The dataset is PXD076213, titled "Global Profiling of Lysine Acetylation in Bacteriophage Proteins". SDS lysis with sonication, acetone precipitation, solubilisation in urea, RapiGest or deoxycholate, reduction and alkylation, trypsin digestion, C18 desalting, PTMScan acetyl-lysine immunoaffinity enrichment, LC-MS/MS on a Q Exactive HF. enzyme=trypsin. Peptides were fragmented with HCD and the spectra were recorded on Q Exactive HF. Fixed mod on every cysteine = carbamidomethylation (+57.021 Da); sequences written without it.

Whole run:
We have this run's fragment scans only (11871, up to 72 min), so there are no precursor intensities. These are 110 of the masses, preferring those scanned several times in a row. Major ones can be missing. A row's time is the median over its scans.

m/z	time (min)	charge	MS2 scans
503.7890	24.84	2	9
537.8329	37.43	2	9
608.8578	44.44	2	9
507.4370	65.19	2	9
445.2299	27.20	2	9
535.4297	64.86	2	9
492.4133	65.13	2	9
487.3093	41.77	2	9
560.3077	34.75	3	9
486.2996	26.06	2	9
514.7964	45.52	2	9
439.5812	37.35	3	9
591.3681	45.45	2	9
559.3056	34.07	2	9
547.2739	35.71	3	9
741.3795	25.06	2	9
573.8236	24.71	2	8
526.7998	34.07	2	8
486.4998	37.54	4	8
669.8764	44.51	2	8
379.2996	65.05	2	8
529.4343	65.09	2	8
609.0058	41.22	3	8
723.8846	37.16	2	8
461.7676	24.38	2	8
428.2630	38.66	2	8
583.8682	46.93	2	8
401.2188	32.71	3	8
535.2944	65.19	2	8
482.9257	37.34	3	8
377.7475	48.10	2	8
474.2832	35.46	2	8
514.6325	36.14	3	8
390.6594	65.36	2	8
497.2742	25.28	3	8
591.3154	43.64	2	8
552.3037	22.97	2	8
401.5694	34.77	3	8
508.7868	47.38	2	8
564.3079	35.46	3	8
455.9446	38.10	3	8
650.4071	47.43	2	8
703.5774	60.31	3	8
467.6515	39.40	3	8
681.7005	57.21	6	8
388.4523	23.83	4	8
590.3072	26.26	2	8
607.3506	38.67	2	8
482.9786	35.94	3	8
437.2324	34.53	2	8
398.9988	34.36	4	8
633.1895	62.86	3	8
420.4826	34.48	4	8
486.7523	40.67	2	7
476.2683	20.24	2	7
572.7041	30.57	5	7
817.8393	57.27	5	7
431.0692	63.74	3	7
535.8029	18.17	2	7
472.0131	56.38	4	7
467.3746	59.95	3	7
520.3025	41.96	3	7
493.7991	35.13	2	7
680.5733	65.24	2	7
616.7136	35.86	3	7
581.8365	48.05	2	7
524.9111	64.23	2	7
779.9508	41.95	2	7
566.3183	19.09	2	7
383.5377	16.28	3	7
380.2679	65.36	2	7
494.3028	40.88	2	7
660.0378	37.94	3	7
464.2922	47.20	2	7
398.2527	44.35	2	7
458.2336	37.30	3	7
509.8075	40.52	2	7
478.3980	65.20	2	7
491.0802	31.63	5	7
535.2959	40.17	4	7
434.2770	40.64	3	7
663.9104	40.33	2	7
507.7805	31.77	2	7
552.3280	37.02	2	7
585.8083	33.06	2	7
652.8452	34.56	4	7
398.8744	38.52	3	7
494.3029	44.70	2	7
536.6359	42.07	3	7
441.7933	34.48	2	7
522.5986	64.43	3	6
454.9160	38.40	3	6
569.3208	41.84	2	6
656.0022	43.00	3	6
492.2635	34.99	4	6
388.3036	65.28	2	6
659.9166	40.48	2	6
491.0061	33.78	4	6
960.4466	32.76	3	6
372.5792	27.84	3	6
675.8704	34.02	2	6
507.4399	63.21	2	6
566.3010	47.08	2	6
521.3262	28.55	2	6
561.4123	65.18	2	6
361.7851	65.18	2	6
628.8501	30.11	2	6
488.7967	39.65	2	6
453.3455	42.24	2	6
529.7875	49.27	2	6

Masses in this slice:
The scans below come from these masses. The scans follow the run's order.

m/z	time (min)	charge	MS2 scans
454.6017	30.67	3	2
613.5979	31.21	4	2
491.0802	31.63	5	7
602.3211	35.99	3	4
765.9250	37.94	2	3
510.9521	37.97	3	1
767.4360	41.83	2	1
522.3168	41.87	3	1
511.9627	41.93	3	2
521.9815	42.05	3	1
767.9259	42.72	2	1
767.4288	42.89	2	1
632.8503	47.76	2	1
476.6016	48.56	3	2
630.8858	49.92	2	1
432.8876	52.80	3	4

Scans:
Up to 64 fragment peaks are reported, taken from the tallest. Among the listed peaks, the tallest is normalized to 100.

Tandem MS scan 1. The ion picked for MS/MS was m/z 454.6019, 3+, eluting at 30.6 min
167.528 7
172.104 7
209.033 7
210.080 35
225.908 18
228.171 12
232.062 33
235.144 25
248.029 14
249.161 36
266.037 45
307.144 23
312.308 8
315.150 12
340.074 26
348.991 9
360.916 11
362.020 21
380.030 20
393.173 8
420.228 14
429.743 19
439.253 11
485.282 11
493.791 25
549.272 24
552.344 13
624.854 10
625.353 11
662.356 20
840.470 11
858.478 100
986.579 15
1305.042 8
Candidate: IYVKPVLELCK
Confidence: near certain, 99%
Matched peaks:
y7	858.478
a2	249.161
y8^2	493.791
y4	549.272
y2	307.144
y5	662.356
y7^2	429.743
y8	986.579
y3	420.228
PVLEL internal	552.344
VK internal	228.171
y8-17^2	485.282
y7-18	840.470
y10^2 M+1	625.353
PVLE internal	439.253
y10^2	624.854

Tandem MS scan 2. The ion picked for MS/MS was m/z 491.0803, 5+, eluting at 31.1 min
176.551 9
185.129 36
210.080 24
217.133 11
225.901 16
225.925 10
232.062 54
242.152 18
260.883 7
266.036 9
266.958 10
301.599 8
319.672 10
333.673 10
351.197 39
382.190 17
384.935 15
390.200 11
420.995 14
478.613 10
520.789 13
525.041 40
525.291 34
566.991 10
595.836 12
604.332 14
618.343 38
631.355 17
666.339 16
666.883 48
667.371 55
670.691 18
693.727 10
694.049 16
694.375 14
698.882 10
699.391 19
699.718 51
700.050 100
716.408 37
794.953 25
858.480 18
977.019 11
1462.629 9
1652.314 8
Candidate: LAGLPFHQGVVAAVRPHPTLNEK
Confidence: near certain, 99%
Matched peaks:
y19^3 M+1	700.050
y18^3	667.371
y19^3	699.718
y12^2	666.883
y6^2	351.197
y17^3	618.343
y13^2	716.408
b2	185.129
y16^2	858.480
b3	242.152
b13^2	631.355
PFH internal	382.190
PFHQGV internal	666.339
y5	604.332
b12^2	595.836
y3	390.200

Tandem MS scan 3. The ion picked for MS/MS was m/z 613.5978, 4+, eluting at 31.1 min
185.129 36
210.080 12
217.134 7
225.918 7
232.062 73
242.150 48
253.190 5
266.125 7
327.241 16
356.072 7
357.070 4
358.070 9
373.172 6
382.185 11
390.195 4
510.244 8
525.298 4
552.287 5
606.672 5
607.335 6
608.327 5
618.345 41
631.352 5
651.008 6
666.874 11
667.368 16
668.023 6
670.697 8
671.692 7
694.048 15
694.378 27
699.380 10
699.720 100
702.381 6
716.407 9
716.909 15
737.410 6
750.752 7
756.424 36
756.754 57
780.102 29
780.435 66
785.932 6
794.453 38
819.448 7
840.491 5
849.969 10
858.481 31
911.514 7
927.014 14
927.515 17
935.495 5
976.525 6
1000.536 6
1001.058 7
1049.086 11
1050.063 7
Same neutral mass as scan 2, at another charge and at about the same time. Shared peaks include scan 2's b13^2, y3, y12^2, y13^2, y16^2, y17^3, y18^3 and y19^3.
Candidate: LAGLPFHQGVVAAVRPHPTLNEK
Confidence: near certain, 99%
Matched peaks:
y19^3	699.720
y22^3 M+1	780.435
y21^3 M+1	756.754
b3	242.150
y17^3	618.345
y15^2	794.453
b2	185.129
y21^3	756.424
y16^2	858.481
y22^3	780.102
y17^2 M+1	927.515
y18^3	667.368
y13^2 M+1	716.909
y17^2	927.014
y12^2	666.874
y19^2	1049.086
y16-17^2	849.969
y13^2	716.407
PFHQ internal	510.244
HQ internal	266.125
y18^2	1000.536
y20^3	737.410
y15-17^2	785.932
y3-17	373.172
b13^2	631.352
y8	935.495
y3	390.195

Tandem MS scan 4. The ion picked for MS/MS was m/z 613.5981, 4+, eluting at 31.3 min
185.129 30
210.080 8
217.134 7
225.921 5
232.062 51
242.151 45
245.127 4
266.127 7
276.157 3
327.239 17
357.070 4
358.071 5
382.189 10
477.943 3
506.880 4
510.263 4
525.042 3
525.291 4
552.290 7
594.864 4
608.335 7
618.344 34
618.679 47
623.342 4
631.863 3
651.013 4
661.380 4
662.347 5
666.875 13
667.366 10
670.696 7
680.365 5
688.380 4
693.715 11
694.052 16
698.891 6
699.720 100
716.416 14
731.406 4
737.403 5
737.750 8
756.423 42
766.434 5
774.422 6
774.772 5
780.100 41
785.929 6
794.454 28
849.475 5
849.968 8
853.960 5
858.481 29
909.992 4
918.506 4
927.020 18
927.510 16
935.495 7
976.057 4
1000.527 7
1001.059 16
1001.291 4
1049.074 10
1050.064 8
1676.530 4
The same precursor as scan 3 and at about the same time. The peaks in common include scan 3's y17^2, y17^3, y18^3, y19^2, y19^3, y20^3, y21^3 and y22^3.
Candidate: LAGLPFHQGVVAAVRPHPTLNEK
Confidence: near certain, 99%
Matched peaks:
y19^3	699.720
y17^3 M+1	618.679
b3	242.151
y21^3	756.423
y22^3	780.100
y17^3	618.344
b2	185.129
y16^2	858.481
y15^2	794.454
y17^2	927.020
y13^2	716.416
y12^2	666.875
y19^2	1049.074
PFH internal	382.189
y18^3	667.366
y16-17^2	849.968
PF-28 internal	217.134
y8	935.495
HQ internal	266.127
y15-17^2	785.929
y20^3	737.403
y16-18^2	849.475
y17-17^2	918.506
PF internal	245.127
y13^3	477.943
y2	276.157

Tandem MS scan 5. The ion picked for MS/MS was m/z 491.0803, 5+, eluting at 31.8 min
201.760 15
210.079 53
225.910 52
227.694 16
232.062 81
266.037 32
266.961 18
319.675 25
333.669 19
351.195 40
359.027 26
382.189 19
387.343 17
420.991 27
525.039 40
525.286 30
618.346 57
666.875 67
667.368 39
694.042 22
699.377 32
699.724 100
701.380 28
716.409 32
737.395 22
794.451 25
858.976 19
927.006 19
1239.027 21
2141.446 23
Same precursor as scan 2. The peaks in common include scan 2's y6^2, y12^2, y13^2, y17^3, y18^3 and y19^3.
Candidate: LAGLPFHQGVVAAVRPHPTLNEK
Confidence: very likely, 90%
Matched peaks:
y19^3	699.724
y12^2	666.875
y17^3	618.346
y6^2	351.195
y18^3	667.368
y13^2	716.409
y6	701.380
y15^2	794.451
y17^2	927.006
PFH internal	382.189

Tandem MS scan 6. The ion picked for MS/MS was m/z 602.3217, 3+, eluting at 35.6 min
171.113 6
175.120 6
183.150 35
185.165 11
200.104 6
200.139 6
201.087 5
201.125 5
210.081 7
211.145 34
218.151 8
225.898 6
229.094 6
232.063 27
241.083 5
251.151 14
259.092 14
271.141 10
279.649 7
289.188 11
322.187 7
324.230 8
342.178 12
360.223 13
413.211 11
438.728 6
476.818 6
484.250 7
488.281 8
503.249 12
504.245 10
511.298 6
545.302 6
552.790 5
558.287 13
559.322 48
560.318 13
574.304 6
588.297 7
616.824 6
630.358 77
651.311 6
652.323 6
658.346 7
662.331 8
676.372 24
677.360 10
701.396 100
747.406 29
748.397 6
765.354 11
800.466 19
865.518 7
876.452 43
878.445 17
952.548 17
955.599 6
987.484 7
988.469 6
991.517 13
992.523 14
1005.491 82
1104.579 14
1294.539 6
Candidate: KAELSFAEEVAAAQAAAK
Confidence: near certain, 99%
Matched peaks:
y8	701.396
b9	1005.491
y7	630.358
y6	559.322
b8	876.452
b7	747.406
b6	676.372
y9	800.466
EE internal	259.092
y4	360.223
AAAQ internal	342.178
b9^2	503.249
y3	289.188
AAQ internal	271.141
y2	218.151
y5	488.281
b11^2	588.297
b9-18	987.484
VA internal	171.113
b2	200.139
b9-17	988.469
b8^2	438.728
AQ internal	200.104
y2-17	201.125
b10^2	552.790
EE-18 internal	241.083
AE internal	201.087

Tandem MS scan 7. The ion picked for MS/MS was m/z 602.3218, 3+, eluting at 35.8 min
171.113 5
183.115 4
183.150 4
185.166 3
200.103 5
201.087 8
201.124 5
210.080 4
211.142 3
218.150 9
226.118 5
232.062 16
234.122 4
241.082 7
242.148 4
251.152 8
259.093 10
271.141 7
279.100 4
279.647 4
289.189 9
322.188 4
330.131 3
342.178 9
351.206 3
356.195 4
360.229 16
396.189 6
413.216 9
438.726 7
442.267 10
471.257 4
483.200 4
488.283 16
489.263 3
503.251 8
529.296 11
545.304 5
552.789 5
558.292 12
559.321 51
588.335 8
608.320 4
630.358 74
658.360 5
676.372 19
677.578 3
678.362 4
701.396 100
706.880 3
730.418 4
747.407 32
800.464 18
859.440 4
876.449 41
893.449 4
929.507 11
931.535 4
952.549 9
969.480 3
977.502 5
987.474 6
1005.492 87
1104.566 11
Same precursor as scan 6 and at about the same time. Recurring here: scan 6's y2, y3, y4, y5, y6, y7, y8 and y9.
Candidate: KAELSFAEEVAAAQAAAK
Confidence: near certain, 99%
Matched peaks:
y8	701.396
b9	1005.492
y7	630.358
y6	559.321
b8	876.449
b7	747.407
b6	676.372
y9	800.464
y4	360.229
y5	488.283
y10	929.507
b5	529.296
b10	1104.566
EE internal	259.093
b4	442.267
y2	218.150
y3	289.189
AAAQ internal	342.178
b9^2	503.251
AE internal	201.087
EE-18 internal	241.082
AAQ internal	271.141
b8^2	438.726
b9-18	987.474
AQ internal	200.103
a9	977.502
b10^2	552.789
VA internal	171.113
b6-18	658.360
y2-17	201.124
b2-17	183.115
y5-17	471.257
AEE internal	330.131
y8^2	351.206

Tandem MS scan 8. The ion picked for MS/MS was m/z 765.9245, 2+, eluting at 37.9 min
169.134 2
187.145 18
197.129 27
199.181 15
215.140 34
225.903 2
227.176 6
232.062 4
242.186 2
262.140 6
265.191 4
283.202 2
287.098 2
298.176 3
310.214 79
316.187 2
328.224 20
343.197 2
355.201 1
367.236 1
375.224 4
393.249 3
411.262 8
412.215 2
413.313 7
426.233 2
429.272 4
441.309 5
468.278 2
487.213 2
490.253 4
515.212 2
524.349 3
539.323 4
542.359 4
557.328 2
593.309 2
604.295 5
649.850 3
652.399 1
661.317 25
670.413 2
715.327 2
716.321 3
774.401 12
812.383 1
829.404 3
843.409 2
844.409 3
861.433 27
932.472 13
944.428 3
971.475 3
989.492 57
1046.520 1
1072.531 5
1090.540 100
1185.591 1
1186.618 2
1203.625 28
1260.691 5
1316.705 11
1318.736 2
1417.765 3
Candidate: ITLITGASLGNDLDK
Confidence: near certain, 99%
Matched peaks:
y11	1090.540
b3-18	310.214
y10	989.492
b2	215.140
y12	1203.625
y8	861.433
b2-18	197.129
y6	661.317
b3	328.224
a2	187.145
LI-28 internal	199.181
y9	932.472
y7	774.401
y13	1316.705
a4	413.313
LI internal	227.176
y2	262.140
y11-18	1072.531
b4	441.309
y5	604.295
TLIT internal	429.272
y4	490.253
b5	542.359
y3	375.224
y14	1417.765
y8-17	844.409
b5-18	524.349
y13-18^2	649.850
y10-18	971.475
ITGA internal	343.197
y12-18^2	593.309
b7	670.413
GND internal	287.098
b7-18	652.399

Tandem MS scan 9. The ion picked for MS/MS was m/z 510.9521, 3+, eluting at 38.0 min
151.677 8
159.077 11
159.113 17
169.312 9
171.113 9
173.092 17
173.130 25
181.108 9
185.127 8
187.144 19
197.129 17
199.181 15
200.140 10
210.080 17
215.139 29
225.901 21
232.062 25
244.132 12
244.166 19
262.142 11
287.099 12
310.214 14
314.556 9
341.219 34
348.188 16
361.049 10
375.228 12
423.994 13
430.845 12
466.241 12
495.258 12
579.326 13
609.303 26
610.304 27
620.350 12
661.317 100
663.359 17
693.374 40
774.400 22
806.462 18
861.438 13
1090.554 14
Same neutral mass as scan 8, at another charge and at about the same time. Shared peaks include scan 8's b2, y2, y3, y6, y7, y8 and y11.
Candidate: ITLITGASLGNDLDK
Confidence: near certain, 99%
Matched peaks:
y6	661.317
b2	215.139
y7	774.400
a2	187.144
b2-18	197.129
b3-18	310.214
y11	1090.554
y8	861.438
GND internal	287.099
y3	375.228
y2-18	244.132
y10^2	495.258
y2	262.142

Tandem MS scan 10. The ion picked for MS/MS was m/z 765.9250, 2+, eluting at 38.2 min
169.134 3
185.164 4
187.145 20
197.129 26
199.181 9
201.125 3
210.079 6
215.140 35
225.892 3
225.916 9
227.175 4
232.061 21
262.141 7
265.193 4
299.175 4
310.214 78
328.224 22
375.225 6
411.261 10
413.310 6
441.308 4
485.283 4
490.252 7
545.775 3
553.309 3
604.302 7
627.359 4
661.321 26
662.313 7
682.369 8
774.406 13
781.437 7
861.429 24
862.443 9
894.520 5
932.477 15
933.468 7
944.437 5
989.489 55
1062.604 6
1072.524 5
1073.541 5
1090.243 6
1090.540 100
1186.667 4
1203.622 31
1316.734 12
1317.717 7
Same neutral mass as scan 9, at another charge and at about the same time. Shared peaks include that scan's b2, y2, y3, y6, y7, y8 and y11.
Candidate: ITLITGASLGNDLDK
Confidence: near certain, 99%
Matched peaks:
y11	1090.540
b3-18	310.214
y10	989.489
b2	215.140
y12	1203.622
b2-18	197.129
y6	661.321
y8	861.429
b3	328.224
a2	187.145
y9	932.477
y7	774.406
LI-28 internal	199.181
y2	262.141
y4	490.252
y5	604.302
y3	375.225
y11-18	1072.524
b4	441.308
LI internal	227.175
SL internal	201.125
y11^2	545.775

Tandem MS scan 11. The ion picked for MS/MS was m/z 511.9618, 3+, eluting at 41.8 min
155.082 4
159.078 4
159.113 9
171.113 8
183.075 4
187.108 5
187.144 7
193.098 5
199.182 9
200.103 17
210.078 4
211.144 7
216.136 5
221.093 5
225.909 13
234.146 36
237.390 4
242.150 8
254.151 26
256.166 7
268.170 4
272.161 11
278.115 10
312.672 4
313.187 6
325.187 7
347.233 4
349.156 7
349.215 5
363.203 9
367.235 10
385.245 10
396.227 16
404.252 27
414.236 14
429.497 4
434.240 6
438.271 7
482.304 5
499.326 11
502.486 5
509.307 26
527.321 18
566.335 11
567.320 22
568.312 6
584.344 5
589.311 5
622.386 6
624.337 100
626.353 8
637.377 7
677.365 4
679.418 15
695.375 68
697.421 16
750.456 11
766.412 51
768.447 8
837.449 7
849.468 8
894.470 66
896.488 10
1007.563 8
Candidate: AALGTLIGAAAGYGISK
Confidence: near certain, 99%
Matched peaks:
y6	624.337
y7	695.375
y10	894.470
y8	766.412
y2	234.146
y4	404.252
LGT-18 internal	254.151
b6-18	509.307
y5	567.320
b6	527.321
GAA internal	200.103
b5-18	396.227
b8	697.421
b8-18	679.418
b5	414.236
b9-18	750.456
LGT internal	272.161
a6	499.326
LGTL internal	385.245
GYG internal	278.115
y11	1007.563
ALG internal	242.150
LG internal	171.113
y9	837.449
b3	256.166
b4	313.187
GY internal	221.093
GY-28 internal	193.098
y2-18	216.136
y6^2	312.672
GT internal	159.078
y3	347.233
y7-18	677.365

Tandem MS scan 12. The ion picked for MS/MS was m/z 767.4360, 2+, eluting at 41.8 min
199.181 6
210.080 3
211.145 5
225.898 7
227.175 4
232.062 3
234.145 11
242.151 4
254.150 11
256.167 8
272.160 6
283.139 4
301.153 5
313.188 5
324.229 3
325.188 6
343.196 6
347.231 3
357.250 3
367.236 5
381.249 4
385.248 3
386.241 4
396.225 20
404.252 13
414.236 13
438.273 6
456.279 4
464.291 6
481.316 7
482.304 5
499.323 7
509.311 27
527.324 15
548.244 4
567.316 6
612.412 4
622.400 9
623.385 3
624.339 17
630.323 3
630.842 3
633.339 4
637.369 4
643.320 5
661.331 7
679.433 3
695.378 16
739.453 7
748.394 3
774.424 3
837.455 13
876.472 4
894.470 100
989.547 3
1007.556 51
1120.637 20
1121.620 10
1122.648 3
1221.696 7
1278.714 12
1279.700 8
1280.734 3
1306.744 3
The same neutral mass as scan 11, at another charge and at about the same time. Recurring here: that scan's y3, y4, y5, y6, y7, y9, y10 and y11.
Candidate: AALGTLIGAAAGYGISK
Confidence: near certain, 99%
Matched peaks:
y10	894.470
y11	1007.556
b6-18	509.311
y12	1120.637
b5-18	396.225
y6	624.339
y7	695.378
b6	527.324
y9	837.455
b5	414.236
y4	404.252
y14	1278.714
y2	234.145
LGT-18 internal	254.150
b7-18	622.400
b3	256.167
y13	1221.696
a6	499.323
LI-28 internal	199.181
LGT internal	272.160
y5	567.316
b4	313.188
LI internal	227.175
y4-18	386.241
y10-18	876.472
ALG internal	242.151
y3	347.231
y11-18	989.547
y8-18	748.394
LGTL internal	385.248

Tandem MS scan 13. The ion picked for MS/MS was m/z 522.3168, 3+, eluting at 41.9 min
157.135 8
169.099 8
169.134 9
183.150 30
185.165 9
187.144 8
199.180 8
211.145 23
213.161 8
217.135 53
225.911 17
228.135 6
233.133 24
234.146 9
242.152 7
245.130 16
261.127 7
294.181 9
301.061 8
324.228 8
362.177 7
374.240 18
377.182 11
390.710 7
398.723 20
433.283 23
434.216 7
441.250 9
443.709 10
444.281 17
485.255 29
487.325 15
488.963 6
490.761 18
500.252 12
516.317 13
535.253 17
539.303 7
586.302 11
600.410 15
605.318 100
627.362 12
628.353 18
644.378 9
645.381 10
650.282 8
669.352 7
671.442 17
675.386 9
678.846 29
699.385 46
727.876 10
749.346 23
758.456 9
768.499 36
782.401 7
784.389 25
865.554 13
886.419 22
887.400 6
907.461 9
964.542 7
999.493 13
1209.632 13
Candidate: LTYHLAPPALLGGLK selected as M+1
Confidence: near certain, 99%
Matched peaks:
b6	699.385
y8	768.499
YHLA internal	485.255
y9^2	433.283
b7^2	398.723
b5	628.353
y4	374.240
y7	671.442
y6	600.410
y5	487.325
y9	865.554
a2	187.144
b10^2	539.303
LGG internal	228.135

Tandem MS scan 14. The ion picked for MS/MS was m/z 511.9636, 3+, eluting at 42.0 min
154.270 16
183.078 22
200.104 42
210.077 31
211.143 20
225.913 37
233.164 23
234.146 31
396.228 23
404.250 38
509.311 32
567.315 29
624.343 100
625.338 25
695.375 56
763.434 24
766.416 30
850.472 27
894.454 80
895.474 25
The same precursor as scan 11 and at about the same time. Recurring here: scan 11's y2, y4, y5, y6, y7 and y8.
Candidate: AALGTLIGAAAGYGISK
Confidence: very likely, 90%
Matched peaks:
y6	624.343
y7	695.375
GAA internal	200.104
y4	404.250
b6-18	509.311
y2	234.146
y8	766.416
y5	567.315
b5-18	396.228

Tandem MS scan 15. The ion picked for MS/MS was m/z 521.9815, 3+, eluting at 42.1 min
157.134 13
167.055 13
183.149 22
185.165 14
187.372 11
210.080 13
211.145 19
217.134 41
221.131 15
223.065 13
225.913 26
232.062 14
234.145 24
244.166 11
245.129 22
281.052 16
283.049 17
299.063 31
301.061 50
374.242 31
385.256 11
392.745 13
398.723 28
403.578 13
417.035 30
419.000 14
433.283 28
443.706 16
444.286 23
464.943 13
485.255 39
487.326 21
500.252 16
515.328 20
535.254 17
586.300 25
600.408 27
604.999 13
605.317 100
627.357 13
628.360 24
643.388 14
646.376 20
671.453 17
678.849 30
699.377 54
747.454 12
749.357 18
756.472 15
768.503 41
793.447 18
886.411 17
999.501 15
Candidate: LTYHLAPPALLGGLK
Confidence: very likely, 90%
Matched peaks:
y8	768.503
YHLA internal	485.255
y4	374.242
y9^2	433.283
b7^2	398.723
y6	600.408
y5	487.326
y7	671.453
y5^2	244.166

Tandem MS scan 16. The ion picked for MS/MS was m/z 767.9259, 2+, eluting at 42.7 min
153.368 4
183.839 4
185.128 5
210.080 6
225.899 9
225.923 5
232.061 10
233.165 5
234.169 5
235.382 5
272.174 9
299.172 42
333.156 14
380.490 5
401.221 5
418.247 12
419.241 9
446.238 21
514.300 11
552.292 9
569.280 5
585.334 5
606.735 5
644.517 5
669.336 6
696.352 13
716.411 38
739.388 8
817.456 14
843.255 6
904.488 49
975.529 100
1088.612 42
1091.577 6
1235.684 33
Candidate: LGQFIASTPSLFPR selected as M+1
Confidence: near certain, 99%
Matched peaks:
y9	975.529
y8	904.488
y10	1088.612
b3	299.172
y6	716.411
y11	1235.684
b4	446.238
y7	817.456
GQF internal	333.156
a4	418.247
y2	272.174
y3	419.241
IA internal	185.128

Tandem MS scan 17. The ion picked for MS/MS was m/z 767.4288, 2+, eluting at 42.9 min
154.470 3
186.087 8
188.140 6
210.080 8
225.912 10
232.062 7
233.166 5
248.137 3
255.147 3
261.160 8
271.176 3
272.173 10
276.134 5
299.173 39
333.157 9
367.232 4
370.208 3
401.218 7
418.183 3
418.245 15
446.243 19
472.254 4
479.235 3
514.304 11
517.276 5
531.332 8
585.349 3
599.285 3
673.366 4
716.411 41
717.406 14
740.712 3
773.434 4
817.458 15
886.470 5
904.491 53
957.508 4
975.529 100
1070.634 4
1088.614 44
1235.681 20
Candidate: LGQFIASTPSLFPR
Confidence: near certain, 99%
Matched peaks:
y9	975.529
y8	904.491
y10	1088.614
y6	716.411
b3	299.173
y11	1235.681
b4	446.243
a4	418.245
y7	817.458
y2	272.173
GQF internal	333.157
GQ internal	186.087
FI internal	261.160
QF internal	276.134
FI-28 internal	233.166
y12-18^2	673.366
a3	271.176
y2-17	255.147

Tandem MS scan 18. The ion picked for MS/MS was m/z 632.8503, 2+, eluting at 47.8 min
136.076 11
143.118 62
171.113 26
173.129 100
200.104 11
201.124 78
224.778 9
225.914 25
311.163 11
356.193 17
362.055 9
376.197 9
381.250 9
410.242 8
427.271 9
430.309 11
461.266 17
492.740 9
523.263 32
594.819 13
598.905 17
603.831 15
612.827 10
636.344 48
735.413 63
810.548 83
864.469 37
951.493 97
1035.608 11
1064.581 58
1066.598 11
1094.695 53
Candidate: SILSEVLFNSR
Confidence: near certain, 99%
Matched peaks:
a2	173.129
y8	951.493
b2	201.124
y6	735.413
y9	1064.581
y5	636.344
y7	864.469
y4	523.263
y3	376.197

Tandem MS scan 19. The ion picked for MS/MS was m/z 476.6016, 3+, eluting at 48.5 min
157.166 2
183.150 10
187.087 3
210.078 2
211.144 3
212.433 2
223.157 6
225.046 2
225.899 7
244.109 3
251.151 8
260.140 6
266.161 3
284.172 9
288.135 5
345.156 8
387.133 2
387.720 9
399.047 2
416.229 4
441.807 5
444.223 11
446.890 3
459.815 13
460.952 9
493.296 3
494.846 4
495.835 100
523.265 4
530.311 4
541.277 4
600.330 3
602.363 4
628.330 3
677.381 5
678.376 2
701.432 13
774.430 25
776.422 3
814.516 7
Candidate: TWGVPIPFFVHK
Confidence: near certain, 99%
Matched peaks:
y6	774.430
b4	444.223
y6^2	387.720
y2	284.172
b3	345.156
a2	260.140
y5	677.381
b2	288.135
b5-18	523.265
y4	530.311
a4	416.229
b5	541.277
PFFVH internal	628.330
y2-18	266.161

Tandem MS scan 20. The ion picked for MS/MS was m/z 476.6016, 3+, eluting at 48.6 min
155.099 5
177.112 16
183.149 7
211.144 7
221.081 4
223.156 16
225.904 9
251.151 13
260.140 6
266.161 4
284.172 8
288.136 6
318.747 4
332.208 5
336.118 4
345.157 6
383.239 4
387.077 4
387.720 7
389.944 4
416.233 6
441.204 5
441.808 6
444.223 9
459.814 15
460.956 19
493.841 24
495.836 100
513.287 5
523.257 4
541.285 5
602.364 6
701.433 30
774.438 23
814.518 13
The same precursor as scan 19 and at about the same time. The peaks in common include that scan's b2, b3, b4, b5, y2, y6 and y6^2.
Candidate: TWGVPIPFFVHK
Confidence: near certain, 99%
Matched peaks:
y6	774.438
b4	444.223
y2	284.172
y6^2	387.720
b3	345.157
a2	260.140
b2	288.136
a4	416.233
y4-17	513.287
b5	541.285
b5-18	523.257
y2-18	266.161
y3	383.239

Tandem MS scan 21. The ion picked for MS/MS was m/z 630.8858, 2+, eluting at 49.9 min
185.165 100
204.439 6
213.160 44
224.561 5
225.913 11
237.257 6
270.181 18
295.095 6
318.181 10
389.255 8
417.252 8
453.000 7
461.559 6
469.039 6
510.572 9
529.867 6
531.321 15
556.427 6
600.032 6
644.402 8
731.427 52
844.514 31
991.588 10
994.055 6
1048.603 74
Candidate: LVGFISIGDLVK
Confidence: near certain, 99%
Matched peaks:
a2	185.165
y10	1048.603
y7	731.427
b2	213.160
y8	844.514
b3	270.181
y5	531.321
y9	991.588
GFI internal	318.181
a4	389.255
b4	417.252
y6	644.402

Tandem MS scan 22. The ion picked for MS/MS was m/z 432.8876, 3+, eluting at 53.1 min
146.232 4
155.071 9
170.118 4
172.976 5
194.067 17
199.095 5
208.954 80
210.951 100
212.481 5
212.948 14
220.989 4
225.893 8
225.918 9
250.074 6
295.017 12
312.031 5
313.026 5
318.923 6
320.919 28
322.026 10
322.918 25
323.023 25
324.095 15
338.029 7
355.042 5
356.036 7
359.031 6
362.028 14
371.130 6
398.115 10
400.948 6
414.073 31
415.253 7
Candidate: unidentified

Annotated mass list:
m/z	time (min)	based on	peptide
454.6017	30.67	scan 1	IYVKPVLELCK
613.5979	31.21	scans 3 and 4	LAGLPFHQGVVAAVRPHPTLNEK
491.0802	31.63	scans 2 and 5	LAGLPFHQGVVAAVRPHPTLNEK
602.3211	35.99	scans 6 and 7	KAELSFAEEVAAAQAAAK
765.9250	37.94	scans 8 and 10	ITLITGASLGNDLDK
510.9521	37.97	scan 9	ITLITGASLGNDLDK
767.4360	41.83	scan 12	AALGTLIGAAAGYGISK
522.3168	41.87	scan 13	LTYHLAPPALLGGLK selected as M+1
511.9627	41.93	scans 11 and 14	AALGTLIGAAAGYGISK
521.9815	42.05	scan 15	LTYHLAPPALLGGLK
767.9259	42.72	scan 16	LGQFIASTPSLFPR selected as M+1
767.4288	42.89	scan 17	LGQFIASTPSLFPR
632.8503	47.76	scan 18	SILSEVLFNSR
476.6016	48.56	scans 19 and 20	TWGVPIPFFVHK
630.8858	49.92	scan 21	LVGFISIGDLVK
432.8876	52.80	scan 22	unlabelled